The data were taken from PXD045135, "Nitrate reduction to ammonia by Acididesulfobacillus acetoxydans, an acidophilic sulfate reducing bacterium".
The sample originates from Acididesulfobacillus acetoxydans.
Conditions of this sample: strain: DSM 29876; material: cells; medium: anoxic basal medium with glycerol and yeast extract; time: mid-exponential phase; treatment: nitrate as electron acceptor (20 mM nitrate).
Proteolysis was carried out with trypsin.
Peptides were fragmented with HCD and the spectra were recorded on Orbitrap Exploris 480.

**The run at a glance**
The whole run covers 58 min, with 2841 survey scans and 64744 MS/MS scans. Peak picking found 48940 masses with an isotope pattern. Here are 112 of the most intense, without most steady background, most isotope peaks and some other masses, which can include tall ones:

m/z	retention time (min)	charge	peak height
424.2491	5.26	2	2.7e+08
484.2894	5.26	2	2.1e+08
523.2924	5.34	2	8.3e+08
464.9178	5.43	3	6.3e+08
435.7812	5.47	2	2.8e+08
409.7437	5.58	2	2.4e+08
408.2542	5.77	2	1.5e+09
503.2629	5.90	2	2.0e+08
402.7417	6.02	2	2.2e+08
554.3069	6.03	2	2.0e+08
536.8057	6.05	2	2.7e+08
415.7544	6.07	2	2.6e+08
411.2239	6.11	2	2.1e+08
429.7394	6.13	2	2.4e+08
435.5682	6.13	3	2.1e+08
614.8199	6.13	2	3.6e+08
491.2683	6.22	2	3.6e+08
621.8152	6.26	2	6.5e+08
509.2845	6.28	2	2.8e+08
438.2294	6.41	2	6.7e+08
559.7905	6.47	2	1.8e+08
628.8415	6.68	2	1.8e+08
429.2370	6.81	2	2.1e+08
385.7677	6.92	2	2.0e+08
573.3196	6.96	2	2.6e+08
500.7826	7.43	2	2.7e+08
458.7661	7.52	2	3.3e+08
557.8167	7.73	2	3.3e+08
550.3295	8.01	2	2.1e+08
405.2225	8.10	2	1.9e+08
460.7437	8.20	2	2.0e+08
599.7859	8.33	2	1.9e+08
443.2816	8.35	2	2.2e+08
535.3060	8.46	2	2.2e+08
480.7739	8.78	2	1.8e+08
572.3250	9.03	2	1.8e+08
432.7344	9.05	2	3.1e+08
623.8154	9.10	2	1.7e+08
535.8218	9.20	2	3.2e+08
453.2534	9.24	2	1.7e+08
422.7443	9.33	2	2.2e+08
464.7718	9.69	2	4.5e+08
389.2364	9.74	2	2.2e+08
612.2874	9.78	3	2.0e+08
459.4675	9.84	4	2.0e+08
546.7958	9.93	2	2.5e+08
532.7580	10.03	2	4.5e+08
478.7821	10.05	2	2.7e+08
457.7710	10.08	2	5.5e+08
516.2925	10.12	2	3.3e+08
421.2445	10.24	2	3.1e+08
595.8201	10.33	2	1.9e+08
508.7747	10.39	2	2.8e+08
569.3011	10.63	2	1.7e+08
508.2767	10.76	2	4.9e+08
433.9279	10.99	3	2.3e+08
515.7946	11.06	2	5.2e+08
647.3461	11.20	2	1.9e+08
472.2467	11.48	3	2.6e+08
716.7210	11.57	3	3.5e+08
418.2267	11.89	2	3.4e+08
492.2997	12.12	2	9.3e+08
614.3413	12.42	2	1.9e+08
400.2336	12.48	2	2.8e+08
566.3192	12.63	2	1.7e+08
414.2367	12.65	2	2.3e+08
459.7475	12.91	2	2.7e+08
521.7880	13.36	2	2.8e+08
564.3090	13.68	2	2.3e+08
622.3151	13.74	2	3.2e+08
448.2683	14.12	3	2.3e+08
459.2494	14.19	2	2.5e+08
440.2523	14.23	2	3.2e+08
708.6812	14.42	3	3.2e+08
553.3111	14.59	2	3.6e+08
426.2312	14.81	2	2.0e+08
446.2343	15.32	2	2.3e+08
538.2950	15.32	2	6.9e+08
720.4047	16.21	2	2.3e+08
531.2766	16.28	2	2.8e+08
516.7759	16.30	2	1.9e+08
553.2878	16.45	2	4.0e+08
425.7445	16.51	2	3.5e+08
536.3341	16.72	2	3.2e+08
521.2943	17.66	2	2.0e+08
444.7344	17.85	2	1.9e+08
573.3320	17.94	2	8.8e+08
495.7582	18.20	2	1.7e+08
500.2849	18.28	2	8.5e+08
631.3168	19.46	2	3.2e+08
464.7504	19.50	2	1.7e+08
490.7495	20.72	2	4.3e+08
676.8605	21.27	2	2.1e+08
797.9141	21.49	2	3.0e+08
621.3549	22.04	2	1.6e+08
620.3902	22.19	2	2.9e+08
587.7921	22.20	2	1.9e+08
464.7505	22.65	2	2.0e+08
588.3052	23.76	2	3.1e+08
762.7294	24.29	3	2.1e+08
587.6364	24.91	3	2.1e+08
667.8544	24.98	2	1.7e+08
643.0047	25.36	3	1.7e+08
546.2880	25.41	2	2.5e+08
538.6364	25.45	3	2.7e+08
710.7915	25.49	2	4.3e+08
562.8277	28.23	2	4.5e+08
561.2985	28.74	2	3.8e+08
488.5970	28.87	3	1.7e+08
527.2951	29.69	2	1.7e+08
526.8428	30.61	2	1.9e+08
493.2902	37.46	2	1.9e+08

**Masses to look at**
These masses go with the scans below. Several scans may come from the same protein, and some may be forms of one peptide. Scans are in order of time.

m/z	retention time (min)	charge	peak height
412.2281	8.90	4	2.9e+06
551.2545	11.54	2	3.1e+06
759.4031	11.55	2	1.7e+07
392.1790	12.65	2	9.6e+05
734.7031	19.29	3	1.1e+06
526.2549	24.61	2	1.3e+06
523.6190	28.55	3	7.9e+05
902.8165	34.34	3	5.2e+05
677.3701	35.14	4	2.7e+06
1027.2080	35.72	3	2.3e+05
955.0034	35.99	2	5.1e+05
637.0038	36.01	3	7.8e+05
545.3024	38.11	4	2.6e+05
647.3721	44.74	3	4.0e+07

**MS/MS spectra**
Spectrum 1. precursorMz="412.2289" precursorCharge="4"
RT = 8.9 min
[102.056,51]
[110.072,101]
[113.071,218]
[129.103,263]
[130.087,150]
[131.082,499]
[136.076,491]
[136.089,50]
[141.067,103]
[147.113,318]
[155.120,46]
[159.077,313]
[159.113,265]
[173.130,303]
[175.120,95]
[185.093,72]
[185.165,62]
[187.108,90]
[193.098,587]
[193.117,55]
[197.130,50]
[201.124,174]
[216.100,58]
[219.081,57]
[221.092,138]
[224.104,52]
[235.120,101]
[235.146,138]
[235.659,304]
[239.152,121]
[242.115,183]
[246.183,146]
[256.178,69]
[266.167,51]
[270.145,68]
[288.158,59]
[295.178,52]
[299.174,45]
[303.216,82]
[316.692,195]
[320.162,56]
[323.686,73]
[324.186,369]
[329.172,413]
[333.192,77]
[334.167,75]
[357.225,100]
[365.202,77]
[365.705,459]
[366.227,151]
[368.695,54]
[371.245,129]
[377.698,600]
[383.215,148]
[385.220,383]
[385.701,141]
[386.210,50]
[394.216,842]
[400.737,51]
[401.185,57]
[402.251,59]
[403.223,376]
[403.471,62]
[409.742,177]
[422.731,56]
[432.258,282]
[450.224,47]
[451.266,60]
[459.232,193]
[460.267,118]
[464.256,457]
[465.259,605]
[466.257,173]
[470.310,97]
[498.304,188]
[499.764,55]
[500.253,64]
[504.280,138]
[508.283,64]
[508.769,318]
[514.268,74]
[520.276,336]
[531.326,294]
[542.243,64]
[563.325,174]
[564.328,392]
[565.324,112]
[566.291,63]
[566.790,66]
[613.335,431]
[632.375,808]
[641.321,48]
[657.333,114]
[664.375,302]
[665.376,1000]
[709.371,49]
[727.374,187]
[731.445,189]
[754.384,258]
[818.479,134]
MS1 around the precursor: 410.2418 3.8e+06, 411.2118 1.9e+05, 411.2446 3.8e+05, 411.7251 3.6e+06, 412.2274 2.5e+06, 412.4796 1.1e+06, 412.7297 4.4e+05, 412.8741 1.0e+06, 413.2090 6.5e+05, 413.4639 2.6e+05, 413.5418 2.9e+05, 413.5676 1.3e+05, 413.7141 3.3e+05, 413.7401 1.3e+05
Possible sequences:
1. VREIDNTSVTVERK, 0.99
Ion assignments:
ion	m/z
y5	632.375
b5	613.335
b3	385.220
y9-NH3^2+	508.769
y1	147.113
y4	531.326
y3	432.258
y1-H2O	129.103
y5^2+	316.692
y6	731.445
b4	498.304
b6	727.374
y7^2+	409.742
y6^2+	366.227
y1-NH3	130.087
y7	818.479
b2-NH3	239.152
y8^2+	460.267
a3	357.225
a4	470.310
y2	303.216
int(REID)	514.268
b2	256.178
int(TSV-H2O)	270.145
y10-NH3^2+ isotope	566.790
y9-H2O^2+	508.283
y10-NH3^2+	566.291
y8-H2O^2+	451.266
int(TSV)	288.158
E immonium	102.056
y4^2+	266.167
y7-H2O^2+	400.737
b6-H2O	709.371
Another precursor seems to contribute: GYVYPHHHAR, charge 3, m/z 412.87; its peaks: y1 175.120, b2 221.092, b3 320.162, y3 383.215, y4 520.276, y5 657.333, y6 754.384

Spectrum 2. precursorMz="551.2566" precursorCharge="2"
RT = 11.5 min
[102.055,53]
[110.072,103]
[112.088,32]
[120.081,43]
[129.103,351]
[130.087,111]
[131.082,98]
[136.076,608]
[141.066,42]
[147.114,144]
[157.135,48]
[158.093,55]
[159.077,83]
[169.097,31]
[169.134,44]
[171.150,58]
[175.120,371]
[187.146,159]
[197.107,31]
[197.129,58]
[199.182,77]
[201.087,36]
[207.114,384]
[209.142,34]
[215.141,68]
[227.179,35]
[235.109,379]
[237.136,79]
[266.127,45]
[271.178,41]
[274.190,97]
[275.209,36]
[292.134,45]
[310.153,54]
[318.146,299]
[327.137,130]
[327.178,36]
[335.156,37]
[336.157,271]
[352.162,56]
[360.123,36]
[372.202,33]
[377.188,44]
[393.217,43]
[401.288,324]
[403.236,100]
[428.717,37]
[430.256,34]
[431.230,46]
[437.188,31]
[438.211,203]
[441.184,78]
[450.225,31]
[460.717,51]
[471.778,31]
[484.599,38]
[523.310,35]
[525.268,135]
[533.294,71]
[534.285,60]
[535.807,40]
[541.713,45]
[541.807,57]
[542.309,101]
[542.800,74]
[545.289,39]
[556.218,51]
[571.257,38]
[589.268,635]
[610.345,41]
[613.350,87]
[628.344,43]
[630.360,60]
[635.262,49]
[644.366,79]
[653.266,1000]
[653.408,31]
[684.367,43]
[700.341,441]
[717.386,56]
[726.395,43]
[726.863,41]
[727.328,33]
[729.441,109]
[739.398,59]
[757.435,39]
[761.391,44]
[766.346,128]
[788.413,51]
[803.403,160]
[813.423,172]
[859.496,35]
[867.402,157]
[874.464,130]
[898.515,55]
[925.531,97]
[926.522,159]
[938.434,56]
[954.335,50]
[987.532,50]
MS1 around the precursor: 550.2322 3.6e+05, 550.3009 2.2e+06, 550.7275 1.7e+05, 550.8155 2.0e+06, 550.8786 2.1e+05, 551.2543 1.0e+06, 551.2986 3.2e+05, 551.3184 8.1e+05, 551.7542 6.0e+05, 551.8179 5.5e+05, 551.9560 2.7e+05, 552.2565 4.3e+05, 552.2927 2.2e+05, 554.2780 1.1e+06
Possible sequences:
1. YATLPDM(ox)M(ox)K, 0.99
Ion assignments:
ion	m/z
y5	653.266
y5-CH4SO	589.268
Y immonium	136.076
a2	207.114
b2	235.109
y1-H2O	129.103
b3-H2O	318.146
b3	336.157
y7-CH4SO	803.403
y7	867.402
y1	147.114
y5^2+	327.137
y6	766.346
y1-NH3	130.087
y3	441.184
y8	938.434
y8-H2O^2+	460.717
y4	556.218
y5-H2O	635.262
b4-H2O	431.230
y3-CH4SO	377.188
int(PDM(ox))	360.123
Another precursor seems to contribute: SAGRVNDLIR, charge 2, m/z 550.81; its peaks: b2 159.077, y1 175.120, b4 372.202, y3 401.288, y5 630.360, b7 700.341, b8 813.423

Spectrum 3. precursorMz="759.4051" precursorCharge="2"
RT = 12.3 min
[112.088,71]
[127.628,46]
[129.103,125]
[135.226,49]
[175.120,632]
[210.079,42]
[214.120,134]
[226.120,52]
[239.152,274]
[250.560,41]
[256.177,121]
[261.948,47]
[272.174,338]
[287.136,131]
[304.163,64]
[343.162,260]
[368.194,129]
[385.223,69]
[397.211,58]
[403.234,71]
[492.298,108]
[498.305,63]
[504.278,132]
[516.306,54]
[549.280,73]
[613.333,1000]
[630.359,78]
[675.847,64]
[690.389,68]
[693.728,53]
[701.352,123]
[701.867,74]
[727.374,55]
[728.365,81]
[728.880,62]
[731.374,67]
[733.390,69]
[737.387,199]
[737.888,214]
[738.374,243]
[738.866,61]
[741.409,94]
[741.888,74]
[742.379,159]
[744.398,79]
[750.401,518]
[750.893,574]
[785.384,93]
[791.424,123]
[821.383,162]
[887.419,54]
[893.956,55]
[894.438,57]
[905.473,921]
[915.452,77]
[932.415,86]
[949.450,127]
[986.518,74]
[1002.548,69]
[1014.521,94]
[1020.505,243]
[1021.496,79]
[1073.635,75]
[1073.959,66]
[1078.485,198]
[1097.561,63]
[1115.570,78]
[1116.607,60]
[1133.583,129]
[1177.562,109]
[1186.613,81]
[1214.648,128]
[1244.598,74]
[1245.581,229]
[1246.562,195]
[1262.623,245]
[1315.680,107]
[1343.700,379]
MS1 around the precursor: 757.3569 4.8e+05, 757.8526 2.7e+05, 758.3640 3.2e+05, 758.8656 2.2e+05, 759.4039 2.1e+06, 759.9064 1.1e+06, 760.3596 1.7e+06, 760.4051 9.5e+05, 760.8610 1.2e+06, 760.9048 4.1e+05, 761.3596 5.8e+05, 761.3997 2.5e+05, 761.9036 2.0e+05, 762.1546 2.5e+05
Against scan 1, this peptide measures about 128.09 Da lighter. Recurring here: scan 1's b2, b3, b4, b5 and b6. Shifted by that mass: that scan's y2 to 175.120 (y1 here), y3 to 304.163 (y2 here), y4 to 403.234 (y3 here), y5 to 504.278 (y4 here), y7 to 690.389 (y6 here).
Possible sequences:
1. VREIDNTSVTVER, 0.99
Ion assignments:
ion	m/z
b5	613.333
y8	905.473
y1	175.120
parent-NH3^2+	750.893
parent-H2O^2+	750.401
b12	1343.700
b2-NH3	239.152
y11	1262.623
y9	1020.505
y11-NH3	1245.581
y4	504.278
y2-NH3	287.136
b3-NH3	368.194
y10	1133.583
b11	1214.648
y7	791.424
y12-NH3^2+	701.352
b2	256.177
b9	1014.521
b10	1115.570
b8	915.452
y11-H2O	1244.598
b10-H2O^2+	549.280
y3	403.234
R-NH3 immonium	112.088
b3	385.223
y6	690.389
y2	304.163
b10-H2O	1097.561
b4	498.305
b6	727.374
Another precursor seems to contribute: VNEVEQGEMSAQAK, charge 2, m/z 760.36; its peaks: b2 214.120, b3 343.162, y8 821.383, y9 949.450, y10 1078.485, y11 1177.562

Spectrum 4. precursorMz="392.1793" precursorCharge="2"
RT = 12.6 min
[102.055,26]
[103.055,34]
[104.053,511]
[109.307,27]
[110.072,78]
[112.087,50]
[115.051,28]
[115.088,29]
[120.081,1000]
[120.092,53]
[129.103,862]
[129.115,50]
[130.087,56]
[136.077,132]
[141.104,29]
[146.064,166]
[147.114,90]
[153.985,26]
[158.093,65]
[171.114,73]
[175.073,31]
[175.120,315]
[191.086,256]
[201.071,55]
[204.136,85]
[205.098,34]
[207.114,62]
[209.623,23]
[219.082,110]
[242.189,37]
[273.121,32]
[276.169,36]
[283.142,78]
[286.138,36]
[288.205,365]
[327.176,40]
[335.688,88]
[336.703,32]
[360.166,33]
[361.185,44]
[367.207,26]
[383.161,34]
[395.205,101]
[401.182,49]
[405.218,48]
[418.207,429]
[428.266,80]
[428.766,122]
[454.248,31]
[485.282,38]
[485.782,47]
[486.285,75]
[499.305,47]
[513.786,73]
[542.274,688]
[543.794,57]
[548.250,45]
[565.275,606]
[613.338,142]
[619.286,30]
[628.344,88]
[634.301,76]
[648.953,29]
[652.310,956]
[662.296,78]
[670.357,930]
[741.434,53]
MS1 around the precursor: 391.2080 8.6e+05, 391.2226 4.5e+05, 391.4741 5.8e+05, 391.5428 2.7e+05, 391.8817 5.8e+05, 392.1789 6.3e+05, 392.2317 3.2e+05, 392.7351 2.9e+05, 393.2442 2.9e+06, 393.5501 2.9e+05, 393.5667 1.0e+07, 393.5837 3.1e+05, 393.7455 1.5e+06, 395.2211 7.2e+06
Possible sequences:
1. MSFGADR, 0.99
Ion assignments:
ion	m/z
F immonium	120.081
y6	652.310
y5	565.275
M immonium	104.053
y4	418.207
y1	175.120
a2	191.086
b2	219.082
y5^2+	283.142
y6-H2O	634.301
y1-NH3	158.093
b2-H2O	201.071
R immonium	129.115
R-NH3 immonium	112.087
y4-NH3	401.182
y5-NH3	548.250
y3	361.185
int(FG)	205.098
y2-NH3	273.121

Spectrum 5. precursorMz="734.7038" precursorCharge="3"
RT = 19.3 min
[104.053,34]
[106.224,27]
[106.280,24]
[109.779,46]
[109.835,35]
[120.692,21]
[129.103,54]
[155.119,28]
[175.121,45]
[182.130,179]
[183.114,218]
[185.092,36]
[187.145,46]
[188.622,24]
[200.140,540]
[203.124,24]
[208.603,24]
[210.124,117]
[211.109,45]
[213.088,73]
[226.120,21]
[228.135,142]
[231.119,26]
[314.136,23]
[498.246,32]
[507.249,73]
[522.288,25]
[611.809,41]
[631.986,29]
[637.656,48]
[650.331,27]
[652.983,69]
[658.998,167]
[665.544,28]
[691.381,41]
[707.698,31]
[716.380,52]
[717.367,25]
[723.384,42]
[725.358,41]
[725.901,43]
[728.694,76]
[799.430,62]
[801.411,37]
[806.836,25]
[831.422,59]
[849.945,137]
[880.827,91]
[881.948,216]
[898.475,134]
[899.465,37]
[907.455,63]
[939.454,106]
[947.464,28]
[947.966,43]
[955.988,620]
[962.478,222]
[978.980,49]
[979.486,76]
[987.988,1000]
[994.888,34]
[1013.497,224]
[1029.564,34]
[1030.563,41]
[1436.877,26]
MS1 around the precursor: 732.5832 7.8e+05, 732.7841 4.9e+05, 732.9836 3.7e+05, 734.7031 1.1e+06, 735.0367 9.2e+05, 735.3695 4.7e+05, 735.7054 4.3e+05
Possible sequences:
1. QVPDTSEVRIDPNTNTLM(ox)R, 0.90
Ion assignments:
ion	m/z
y17^2+	987.988
y17-CH4SO^2+	955.988
a2	200.140
y8	962.478
y15^2+	881.948
y17^3+	658.998
b2	228.135
y15-CH4SO^2+	849.945
y8-CH4SO	898.475
b2-H2O	210.124
y16^2+	939.454
parent-H2O^3+	728.694
y17-H2O^2+ isotope	979.486
int(PD)	213.088
y16-CH4SO^2+	907.455
y14^2+	831.422
y17-H2O^2+	978.980
y1	175.121
b2-NH3	211.109
y12^2+	723.384
y12-CH4SO^2+	691.381
b11-H2O^2+	611.809
int(PD-CO)	185.092
M immonium	104.053
b9-NH3^2+	498.246
y5	650.331
b13-H2O^2+	717.367
int(PDT)	314.136

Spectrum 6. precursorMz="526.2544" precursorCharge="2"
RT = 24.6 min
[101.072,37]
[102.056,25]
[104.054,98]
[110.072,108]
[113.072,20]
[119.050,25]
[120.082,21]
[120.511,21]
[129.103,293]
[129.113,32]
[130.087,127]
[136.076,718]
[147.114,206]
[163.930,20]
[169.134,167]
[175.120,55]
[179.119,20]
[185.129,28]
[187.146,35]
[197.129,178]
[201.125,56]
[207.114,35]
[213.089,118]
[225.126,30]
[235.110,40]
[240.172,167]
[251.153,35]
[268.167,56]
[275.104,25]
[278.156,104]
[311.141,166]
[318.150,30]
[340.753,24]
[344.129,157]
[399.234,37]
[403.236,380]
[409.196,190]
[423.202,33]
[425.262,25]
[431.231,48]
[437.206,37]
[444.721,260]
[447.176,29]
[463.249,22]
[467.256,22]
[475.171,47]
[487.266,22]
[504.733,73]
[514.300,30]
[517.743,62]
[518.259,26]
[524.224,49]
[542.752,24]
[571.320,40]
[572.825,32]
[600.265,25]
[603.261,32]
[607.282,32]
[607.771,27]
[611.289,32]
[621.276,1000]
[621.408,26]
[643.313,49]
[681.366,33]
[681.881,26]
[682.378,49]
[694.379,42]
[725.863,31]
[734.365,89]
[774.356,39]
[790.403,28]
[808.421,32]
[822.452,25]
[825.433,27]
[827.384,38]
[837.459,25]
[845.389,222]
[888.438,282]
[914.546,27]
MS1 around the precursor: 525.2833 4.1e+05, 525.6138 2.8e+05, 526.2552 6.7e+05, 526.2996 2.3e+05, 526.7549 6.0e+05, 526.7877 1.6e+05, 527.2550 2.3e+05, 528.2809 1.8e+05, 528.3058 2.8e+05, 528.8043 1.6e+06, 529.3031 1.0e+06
Compared with scan 2, this peptide measures about 50.00 Da lighter. Recurring here: scan 2's b2 and y1. Shifted by that mass: scan 2's y8 to 888.438.
Possible sequences:
1. YAT(-h2o)LPDMMK, 0.90
Ion assignments:
ion	m/z
y5	621.276
Y immonium	136.076
a4	403.236
y1-H2O	129.103
y8	888.438
y8^2+	444.721
y1	147.114
y3	409.196
int(T(-h2o)L)	197.129
int(T(-h2o)L-CO)	169.134
y5^2+	311.141
int(PDM)	344.129
y1-NH3	130.087
int(PD)	213.089
y2	278.156
M immonium	104.054
y6	734.365
parent-NH3^2+	517.743
int(AT(-h2o)L)	268.167
b6	643.313
y4	524.224
b4	431.231
int(PDMM)	475.171
b2	235.110
b7	774.356
a2	207.114
y5-H2O	603.261
b3	318.150
int(T(-h2o)L-H2O)	179.119

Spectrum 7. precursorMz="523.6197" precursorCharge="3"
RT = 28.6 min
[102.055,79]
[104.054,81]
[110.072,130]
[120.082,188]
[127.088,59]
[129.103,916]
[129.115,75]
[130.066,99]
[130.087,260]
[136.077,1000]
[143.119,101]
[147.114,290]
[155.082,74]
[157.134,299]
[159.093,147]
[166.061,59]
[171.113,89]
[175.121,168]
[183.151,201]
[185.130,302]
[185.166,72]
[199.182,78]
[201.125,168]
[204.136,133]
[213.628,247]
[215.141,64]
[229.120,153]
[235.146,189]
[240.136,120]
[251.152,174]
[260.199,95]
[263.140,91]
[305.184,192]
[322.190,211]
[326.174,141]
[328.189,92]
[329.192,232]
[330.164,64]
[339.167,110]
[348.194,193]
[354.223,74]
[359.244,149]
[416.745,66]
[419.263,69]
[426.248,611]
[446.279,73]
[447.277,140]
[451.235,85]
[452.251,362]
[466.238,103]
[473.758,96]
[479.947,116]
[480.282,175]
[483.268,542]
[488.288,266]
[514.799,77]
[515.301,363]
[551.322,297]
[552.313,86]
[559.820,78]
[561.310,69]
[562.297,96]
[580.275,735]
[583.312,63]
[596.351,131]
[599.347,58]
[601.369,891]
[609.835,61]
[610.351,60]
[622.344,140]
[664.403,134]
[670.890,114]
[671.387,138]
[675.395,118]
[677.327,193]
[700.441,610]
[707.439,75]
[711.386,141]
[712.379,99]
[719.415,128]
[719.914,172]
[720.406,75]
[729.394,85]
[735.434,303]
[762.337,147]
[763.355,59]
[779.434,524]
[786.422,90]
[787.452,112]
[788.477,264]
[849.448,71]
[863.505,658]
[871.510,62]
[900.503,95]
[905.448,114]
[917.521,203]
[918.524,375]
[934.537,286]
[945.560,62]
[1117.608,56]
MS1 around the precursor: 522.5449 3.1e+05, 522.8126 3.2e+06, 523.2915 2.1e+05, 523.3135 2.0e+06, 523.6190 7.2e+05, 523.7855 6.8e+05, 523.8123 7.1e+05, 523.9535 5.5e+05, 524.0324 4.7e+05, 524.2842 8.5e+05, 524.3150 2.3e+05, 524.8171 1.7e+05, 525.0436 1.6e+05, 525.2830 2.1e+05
Possible sequences:
1. IHAEEPIDIVFTGK, 0.99
Ion assignments:
ion	m/z
y1-H2O	129.103
b5	580.275
y7	779.434
y4	452.251
y5	551.322
y1	147.114
y1-NH3	130.087
b3	322.190
b6	677.327
y3	305.184
F immonium	120.082
b2	251.152
int(PID)	326.174
y6	664.403
y2	204.136
H immonium	110.072
b8	905.448
b6^2+	339.167
int(DIV)	328.189
b4	451.235
E immonium	102.055
y10^2+	559.820
b6-H2O^2+	330.164
b10	1117.608
Another precursor seems to contribute: LAYVLEAIR, charge 2, m/z 524.32; its peaks: y1 175.121, b2 185.130, b3 348.194, y3 359.244, y4 488.288, y5 601.369, y6 700.441, y7 863.505, y8 934.537

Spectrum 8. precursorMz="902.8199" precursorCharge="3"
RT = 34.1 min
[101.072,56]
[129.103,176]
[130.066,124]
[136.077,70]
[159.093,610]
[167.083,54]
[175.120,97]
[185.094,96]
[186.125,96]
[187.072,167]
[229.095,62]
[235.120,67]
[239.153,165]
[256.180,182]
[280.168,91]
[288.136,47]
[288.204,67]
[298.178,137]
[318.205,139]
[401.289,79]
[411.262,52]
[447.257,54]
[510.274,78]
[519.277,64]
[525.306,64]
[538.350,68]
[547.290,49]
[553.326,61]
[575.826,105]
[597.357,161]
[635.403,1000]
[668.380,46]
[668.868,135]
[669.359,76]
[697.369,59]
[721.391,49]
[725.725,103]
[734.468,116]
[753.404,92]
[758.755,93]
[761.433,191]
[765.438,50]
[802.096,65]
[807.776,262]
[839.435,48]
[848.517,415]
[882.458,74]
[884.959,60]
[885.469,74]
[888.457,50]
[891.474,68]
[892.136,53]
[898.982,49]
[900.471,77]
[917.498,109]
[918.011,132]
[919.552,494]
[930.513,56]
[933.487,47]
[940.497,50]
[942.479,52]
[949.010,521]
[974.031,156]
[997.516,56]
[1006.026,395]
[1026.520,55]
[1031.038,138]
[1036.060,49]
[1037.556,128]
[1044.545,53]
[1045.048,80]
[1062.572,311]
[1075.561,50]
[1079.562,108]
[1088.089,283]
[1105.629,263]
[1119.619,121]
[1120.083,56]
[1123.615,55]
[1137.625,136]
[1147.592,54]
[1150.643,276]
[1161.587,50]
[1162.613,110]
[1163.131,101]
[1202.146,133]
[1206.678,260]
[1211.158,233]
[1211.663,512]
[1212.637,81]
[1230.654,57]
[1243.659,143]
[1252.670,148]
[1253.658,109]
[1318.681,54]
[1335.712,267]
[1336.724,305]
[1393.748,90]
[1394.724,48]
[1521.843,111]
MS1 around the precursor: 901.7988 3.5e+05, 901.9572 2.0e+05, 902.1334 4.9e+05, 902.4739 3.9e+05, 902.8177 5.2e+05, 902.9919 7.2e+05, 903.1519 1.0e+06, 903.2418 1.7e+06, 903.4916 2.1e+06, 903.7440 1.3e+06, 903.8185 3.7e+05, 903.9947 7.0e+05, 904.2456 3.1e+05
Possible sequences:
1. EGVPSIINPYDAHALEEAIRLRDK, 0.90
Ion assignments:
ion	m/z
y16^2+	949.010
y21^2+ isotope	1211.663
y17^2+	1006.026
y18^2+	1062.572
y21^3+	807.776
y21^2+	1211.158
y13^2+	761.433
y1-H2O	129.103
b2	187.072
y21-H2O^2+	1202.146
y13	1521.843
y20^2+	1162.613
b20-H2O^2+	1079.562
y15^2+	900.471
Y immonium	136.077
y15-H2O^2+	891.474
y17-NH3^2+	997.516
y16-NH3^2+	940.497
Another precursor seems to contribute: VRPPFPAQSGLWGKPTNINNVETWANVPHILR, charge 4, m/z 902.99; its peaks: y1 175.120, b2 256.180, y2 288.204, y3 401.289, y4 538.350, b5 597.357, y5 635.403, y6 734.468, y7 848.517, y8 919.552, b10 1037.556, y9 1105.629, b11 1150.643, y10 1206.678, b12 1336.724, b13 1393.748

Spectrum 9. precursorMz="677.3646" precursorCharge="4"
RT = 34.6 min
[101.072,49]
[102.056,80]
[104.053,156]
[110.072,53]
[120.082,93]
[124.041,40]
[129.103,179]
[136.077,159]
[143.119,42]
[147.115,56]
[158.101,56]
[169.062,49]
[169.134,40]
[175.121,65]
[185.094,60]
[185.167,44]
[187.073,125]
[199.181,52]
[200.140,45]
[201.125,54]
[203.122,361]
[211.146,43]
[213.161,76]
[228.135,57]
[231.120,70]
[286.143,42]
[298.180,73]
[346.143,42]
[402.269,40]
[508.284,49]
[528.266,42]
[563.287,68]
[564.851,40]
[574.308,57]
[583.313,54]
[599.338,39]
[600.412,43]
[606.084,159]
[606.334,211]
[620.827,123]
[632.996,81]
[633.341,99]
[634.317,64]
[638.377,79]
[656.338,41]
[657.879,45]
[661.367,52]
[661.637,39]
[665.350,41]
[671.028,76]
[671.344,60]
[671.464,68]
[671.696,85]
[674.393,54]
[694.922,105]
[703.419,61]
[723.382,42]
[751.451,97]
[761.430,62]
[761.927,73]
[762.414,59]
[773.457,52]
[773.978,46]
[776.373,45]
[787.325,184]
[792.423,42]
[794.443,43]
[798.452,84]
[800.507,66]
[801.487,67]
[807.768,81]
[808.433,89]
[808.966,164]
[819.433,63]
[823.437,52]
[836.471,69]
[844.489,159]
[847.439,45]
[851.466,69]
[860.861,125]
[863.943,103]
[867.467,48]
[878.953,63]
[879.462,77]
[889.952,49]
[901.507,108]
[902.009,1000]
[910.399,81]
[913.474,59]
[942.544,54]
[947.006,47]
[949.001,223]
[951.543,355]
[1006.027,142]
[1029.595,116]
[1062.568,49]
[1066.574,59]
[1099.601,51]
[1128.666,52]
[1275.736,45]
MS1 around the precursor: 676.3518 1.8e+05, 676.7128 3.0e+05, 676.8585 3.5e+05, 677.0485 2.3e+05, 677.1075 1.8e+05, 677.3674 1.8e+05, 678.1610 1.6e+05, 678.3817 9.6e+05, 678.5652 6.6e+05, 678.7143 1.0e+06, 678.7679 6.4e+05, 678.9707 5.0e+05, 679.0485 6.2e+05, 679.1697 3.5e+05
Same neutral mass as scan 8, in a different charge state. Shared peaks include scan 8's b2, y13^2+, y16^2+, y17^2+, y18^2+ and y21^3+.
Possible sequences:
1. EGVPSIINPYDAHALEEAIRLRDK, 0.90
Ion assignments:
ion	m/z
y16^2+	949.001
y21^4+ isotope	606.334
y1-H2O	129.103
y21^4+	606.084
Y immonium	136.077
y17^2+	1006.027
b2	187.073
y21^3+	807.768
y16^3+	632.996
a1	102.056
y17^3+	671.028
y13^2+ isotope	761.927
y6	800.507
y13^2+	761.430
y1	147.115
b6	583.313
H immonium	110.072
y18^2+	1062.568
b2-H2O	169.062
b8-H2O	792.423
b3	286.143

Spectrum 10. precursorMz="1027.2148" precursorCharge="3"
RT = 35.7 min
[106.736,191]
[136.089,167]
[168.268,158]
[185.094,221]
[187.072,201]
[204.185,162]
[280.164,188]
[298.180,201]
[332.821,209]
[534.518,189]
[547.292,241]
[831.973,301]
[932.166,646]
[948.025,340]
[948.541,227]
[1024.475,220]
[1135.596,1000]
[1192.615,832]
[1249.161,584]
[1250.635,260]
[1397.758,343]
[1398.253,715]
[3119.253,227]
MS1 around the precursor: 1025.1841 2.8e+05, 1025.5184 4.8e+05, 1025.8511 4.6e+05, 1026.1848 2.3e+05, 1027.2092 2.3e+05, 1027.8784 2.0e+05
Compared with scan 8, the neutral mass is about 373.18 Da heavier. The peaks in common include scan 8's b2. Shifted by that mass, divided by the ion's charge: scan 8's y13^2+ to 948.025 (y17^2+ here), y16^2+ to 1135.596 (y20^2+ here), y17^2+ to 1192.615 (y21^2+ here), y18^2+ to 1249.161 (y22^2+ here), y21^2+ to 1397.758 (y25^2+ here).
Possible sequences:
1. EGVPSIINPYDAHALEEAIRLRDKMGGK, 0.60
Ion assignments:
ion	m/z
y20^2+	1135.596
y21^2+	1192.615
y25^2+ isotope	1398.253
y25^3+	932.166
y22^2+	1249.161
y25^2+	1397.758
y17^2+	948.025
int(PS)	185.094
int(PSI)	298.180
b2	187.072

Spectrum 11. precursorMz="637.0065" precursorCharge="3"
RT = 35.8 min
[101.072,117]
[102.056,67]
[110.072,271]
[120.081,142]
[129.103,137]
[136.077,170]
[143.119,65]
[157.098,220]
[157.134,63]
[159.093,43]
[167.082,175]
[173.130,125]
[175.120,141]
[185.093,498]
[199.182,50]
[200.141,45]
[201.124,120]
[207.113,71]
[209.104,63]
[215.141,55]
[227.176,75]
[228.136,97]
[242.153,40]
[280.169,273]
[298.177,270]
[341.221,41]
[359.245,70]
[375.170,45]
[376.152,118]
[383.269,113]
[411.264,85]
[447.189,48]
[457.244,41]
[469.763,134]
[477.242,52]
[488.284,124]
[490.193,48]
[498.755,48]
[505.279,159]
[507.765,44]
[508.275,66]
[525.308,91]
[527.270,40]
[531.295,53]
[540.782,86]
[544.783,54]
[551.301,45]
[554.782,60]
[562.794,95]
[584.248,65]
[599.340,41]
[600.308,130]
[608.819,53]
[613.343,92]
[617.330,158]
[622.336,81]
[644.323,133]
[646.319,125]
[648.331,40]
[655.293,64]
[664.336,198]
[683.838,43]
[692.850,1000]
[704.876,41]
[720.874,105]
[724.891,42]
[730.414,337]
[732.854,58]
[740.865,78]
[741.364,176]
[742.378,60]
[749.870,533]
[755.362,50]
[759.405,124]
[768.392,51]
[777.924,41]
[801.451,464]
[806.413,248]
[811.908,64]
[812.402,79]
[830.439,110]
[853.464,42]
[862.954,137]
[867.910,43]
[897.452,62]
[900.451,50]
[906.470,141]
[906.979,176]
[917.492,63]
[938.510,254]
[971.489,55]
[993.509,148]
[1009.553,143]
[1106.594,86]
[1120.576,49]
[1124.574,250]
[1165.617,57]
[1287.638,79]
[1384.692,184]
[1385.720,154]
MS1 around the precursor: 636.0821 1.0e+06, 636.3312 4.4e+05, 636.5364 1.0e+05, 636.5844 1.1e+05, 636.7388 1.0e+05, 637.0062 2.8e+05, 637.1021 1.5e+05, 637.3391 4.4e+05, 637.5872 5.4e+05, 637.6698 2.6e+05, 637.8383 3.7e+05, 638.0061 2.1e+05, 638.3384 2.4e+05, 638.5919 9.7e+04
Possible sequences:
1. PSIINPYDAHALEEAIR, 0.99
Ion assignments:
ion	m/z
y12^2+	692.850
y13^2+	749.870
b2	185.093
y7	801.451
y6	730.414
b3-H2O	280.169
H immonium	110.072
b3	298.177
y8	938.510
y10	1124.574
y14^2+	806.413
a2	157.098
y12	1384.692
y13-NH3^2+	741.364
y16^2+ isotope	906.979
b2-H2O	167.082
Y immonium	136.077
y9^2+	505.279
y5	617.330
y9	1009.553
y1	175.120
y16^2+	906.470
y15^2+	862.954
y8^2+	469.763
y11^2+	644.323
y5-NH3	600.308
int(SI-CO)	173.130
y4	488.284
int(SI)	201.124
int(PYD)	376.152
a4	383.269
int(IN)	228.136
y10^2+	562.794
b5	525.308
b4	411.264
y11	1287.638
y13-H2O^2+	740.865
int(II)	227.176
y3	359.245
E immonium	102.056
b5-NH3	508.275
int(PYDAH)	584.248
int(AH)	209.104
b10^2+	554.782
b9	971.489
b7-NH3	768.392
b8	900.451
int(II-CO)	199.182
int(PYDA)	447.189
int(NPYD)	490.193
int(IN-CO)	200.141
int(NPY)	375.170
y12-H2O^2+	683.838
int(IIN)	341.221

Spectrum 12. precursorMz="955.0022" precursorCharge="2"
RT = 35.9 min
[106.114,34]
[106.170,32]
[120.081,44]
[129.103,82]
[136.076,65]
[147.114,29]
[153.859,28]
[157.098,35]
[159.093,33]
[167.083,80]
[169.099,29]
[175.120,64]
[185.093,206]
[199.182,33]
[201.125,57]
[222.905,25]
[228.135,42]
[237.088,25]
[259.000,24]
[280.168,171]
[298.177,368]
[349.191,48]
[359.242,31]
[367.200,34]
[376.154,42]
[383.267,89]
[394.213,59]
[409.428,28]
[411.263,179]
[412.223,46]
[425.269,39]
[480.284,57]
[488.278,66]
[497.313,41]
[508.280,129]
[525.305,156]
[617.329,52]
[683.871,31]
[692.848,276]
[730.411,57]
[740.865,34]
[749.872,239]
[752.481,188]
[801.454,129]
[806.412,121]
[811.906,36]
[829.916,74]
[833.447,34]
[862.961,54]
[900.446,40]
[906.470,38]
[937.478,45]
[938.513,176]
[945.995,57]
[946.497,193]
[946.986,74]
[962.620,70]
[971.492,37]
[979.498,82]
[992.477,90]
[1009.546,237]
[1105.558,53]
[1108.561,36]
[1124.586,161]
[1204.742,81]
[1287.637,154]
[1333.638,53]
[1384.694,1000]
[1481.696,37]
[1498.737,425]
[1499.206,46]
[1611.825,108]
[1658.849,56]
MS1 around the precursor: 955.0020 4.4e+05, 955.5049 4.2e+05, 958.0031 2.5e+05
The same neutral mass as scan 11, at another charge and at about the same time. Shared peaks include scan 11's y10, y11, y12, y12^2+, y13^2+, y14^2+, y15^2+ and y16^2+.
Possible sequences:
1. PSIINPYDAHALEEAIR, 0.99
Ion assignments:
ion	m/z
y12	1384.694
y13	1498.737
b3	298.177
y12^2+	692.848
y13^2+	749.872
y9	1009.546
b2	185.093
parent-NH3^2+	946.497
b4	411.263
y8	938.513
b3-H2O	280.168
y10	1124.586
b5	525.305
y11	1287.637
b5-NH3	508.280
y7	801.454
y14^2+	806.412
y14	1611.825
a4	383.267
b2-H2O	167.083
Y immonium	136.076
y1	175.120
parent-H2O^2+	945.995
y6	730.411
int(SI)	201.125
y15^2+	862.961
y5	617.329
int(PYD)	376.154
int(IN)	228.135
a5	497.313
b8	900.446
y16^2+	906.470
b9	971.492
y13-NH3	1481.696
b10	1108.561
a2	157.098
y13-H2O^2+	740.865
y3	359.242

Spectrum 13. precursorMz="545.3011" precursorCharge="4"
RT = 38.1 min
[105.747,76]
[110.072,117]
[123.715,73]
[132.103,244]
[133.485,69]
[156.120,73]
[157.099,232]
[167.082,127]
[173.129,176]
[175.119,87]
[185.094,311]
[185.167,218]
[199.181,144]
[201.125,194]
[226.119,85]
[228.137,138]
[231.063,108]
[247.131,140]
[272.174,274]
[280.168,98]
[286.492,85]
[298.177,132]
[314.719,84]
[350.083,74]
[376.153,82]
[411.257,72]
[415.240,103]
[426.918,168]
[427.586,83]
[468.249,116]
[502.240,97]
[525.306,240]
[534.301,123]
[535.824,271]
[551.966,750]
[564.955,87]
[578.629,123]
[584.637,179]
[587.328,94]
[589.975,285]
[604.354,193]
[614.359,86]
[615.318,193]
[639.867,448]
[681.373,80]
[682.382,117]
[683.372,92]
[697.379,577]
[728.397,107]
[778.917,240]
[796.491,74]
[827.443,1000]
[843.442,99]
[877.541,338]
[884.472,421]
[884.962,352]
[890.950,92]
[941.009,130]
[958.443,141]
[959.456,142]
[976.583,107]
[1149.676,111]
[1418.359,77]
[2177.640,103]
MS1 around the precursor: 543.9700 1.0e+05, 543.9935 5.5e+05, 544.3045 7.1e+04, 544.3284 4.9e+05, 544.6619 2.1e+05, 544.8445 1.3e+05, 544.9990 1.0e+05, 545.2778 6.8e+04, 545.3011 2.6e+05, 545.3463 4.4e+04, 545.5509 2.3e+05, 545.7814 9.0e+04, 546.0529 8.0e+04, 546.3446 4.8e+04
Compared with scan 11, the neutral mass is about 269.18 Da heavier. Shared peaks include that scan's b2, b3, b4, b5 and y1. Shifted by that mass, divided by the ion's charge: that scan's y8^2+ to 604.354 (y10^2+ here), y9^2+ to 639.867 (y11^2+ here), y10^2+ to 697.379 (y12^2+ here), y11^2+ to 778.917 (y13^2+ here), y12^2+ to 827.443 (y14^2+ here).
Possible sequences:
1. PSIINPYDAHALEEAIRLR, 0.99
Ion assignments:
ion	m/z
y14^2+	827.443
y14^3+	551.966
y12^2+	697.379
y11^2+	639.867
y15^2+	884.472
b2	185.094
y15^3+	589.975
y9^2+	535.824
y13^2+	778.917
b5	525.306
a2	157.099
int(SI)	201.125
y10^2+	604.354
int(SI-CO)	173.129
y11^3+	426.918
int(IN)	228.137
b3	298.177
y16^2+	941.009
b2-H2O	167.082
H immonium	110.072
b3-H2O	280.168
y1	175.119
y5^2+	314.719
int(PYD)	376.153
b4	411.257

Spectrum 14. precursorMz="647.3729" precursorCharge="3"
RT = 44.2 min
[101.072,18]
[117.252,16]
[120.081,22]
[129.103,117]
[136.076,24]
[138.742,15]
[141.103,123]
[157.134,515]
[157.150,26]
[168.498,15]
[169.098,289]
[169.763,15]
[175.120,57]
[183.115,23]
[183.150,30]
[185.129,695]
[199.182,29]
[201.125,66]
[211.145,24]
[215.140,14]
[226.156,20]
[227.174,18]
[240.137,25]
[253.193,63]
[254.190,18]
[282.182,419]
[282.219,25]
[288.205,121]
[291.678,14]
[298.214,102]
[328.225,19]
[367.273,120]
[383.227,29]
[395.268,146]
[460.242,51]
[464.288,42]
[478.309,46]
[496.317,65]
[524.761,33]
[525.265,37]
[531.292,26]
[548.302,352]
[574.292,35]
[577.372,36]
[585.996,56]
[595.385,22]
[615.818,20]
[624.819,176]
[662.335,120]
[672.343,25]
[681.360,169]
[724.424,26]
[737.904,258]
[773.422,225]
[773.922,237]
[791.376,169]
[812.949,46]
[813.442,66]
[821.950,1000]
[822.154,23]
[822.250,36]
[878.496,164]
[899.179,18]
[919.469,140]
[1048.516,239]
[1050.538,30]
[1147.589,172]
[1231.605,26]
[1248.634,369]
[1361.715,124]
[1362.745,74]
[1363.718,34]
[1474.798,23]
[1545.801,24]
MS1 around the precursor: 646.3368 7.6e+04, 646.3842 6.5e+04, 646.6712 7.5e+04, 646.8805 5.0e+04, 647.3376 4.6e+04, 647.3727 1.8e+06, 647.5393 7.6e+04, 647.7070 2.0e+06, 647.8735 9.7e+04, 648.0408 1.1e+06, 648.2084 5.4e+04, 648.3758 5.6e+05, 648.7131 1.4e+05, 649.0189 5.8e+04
Possible sequences:
1. ALLPALITVEKEMNELR, 0.99
Ion assignments:
ion	m/z
y14^2+	821.950
b2	185.129
a2	157.134
int(LPA)	282.182
y10	1248.634
y14^3+	548.302
int(PA)	169.098
y12^2+	737.904
y8	1048.516
y13^2+ isotope	773.922
y13^2+	773.422
y10^2+	624.819
y9	1147.589
y11^2+	681.360
y6	791.376
y15^2+	878.496
b4	395.268
y7	919.469
y11	1361.715
int(PA-CO)	141.103
y2	288.205
a4	367.273
y5	662.335
b3	298.214
int(TV)	201.125
y14-NH3^2+	813.442
int(PALIT)	496.317
y1	175.120
y15^3+	585.996
y7^2+	460.242
y14-H2O^2+	812.949
y8^2+ isotope	525.265
y9^2+	574.292
y8^2+	524.761
int(LP-CO)	183.150
int(LL-CO)	199.182
y4	531.292
y10-NH3	1231.605
int(LP)	211.145
int(TV-H2O)	183.115
y12	1474.798
int(PALITV)	595.385
y10-H2O^2+	615.818
int(LIT)	328.225
int(LL)	227.174
int(IT)	215.140

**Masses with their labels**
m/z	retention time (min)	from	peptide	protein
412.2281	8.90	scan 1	VREIDNTSVTVERK	Electron transfer flavoprotein small subunit (A0A8S0WZA0)
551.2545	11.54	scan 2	YATLPDM(ox)M(ox)K	Electron transfer flavoprotein small subunit (A0A8S0WZA0)
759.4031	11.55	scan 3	VREIDNTSVTVER	Electron transfer flavoprotein small subunit (A0A8S0WZA0)
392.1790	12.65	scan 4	MSFGADR	Electron transfer flavoprotein small subunit (A0A8S0WZA0)
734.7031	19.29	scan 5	QVPDTSEVRIDPNTNTLM(ox)R	Electron transfer flavoprotein small subunit (A0A8S0WZA0)
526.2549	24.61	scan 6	YAT(-h2o)LPDMMK	Electron transfer flavoprotein small subunit (A0A8S0WZA0)
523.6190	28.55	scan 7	IHAEEPIDIVFTGK	Electron transfer flavoprotein small subunit (A0A8S0WZA0)
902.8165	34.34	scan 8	EGVPSIINPYDAHALEEAIRLRDK	Electron transfer flavoprotein small subunit (A0A8S0WZA0)
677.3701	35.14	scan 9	EGVPSIINPYDAHALEEAIRLRDK	Electron transfer flavoprotein small subunit (A0A8S0WZA0)
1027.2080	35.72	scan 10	EGVPSIINPYDAHALEEAIRLRDKMGGK (uncertain)	Electron transfer flavoprotein small subunit (A0A8S0WZA0), if the peptide is right
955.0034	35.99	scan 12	PSIINPYDAHALEEAIR	Electron transfer flavoprotein small subunit (A0A8S0WZA0)
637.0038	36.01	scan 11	PSIINPYDAHALEEAIR	Electron transfer flavoprotein small subunit (A0A8S0WZA0)
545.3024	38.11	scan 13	PSIINPYDAHALEEAIRLR	Electron transfer flavoprotein small subunit (A0A8S0WZA0)
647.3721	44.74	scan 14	ALLPALITVEKEMNELR	Electron transfer flavoprotein small subunit (A0A8S0WZA0)

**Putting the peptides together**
- Scans 1, 2, 3, 4, 5, 6, 7, 8, 9, 11, 12, 13 and 14: 10 peptides of Electron transfer flavoprotein small subunit (DEACI_2541, A0A8S0WZA0). These scans cover residues 9-51, 74-80, 108-121, 150-163 and 173-198 of its 277 residues. Scan 10 may belong here too.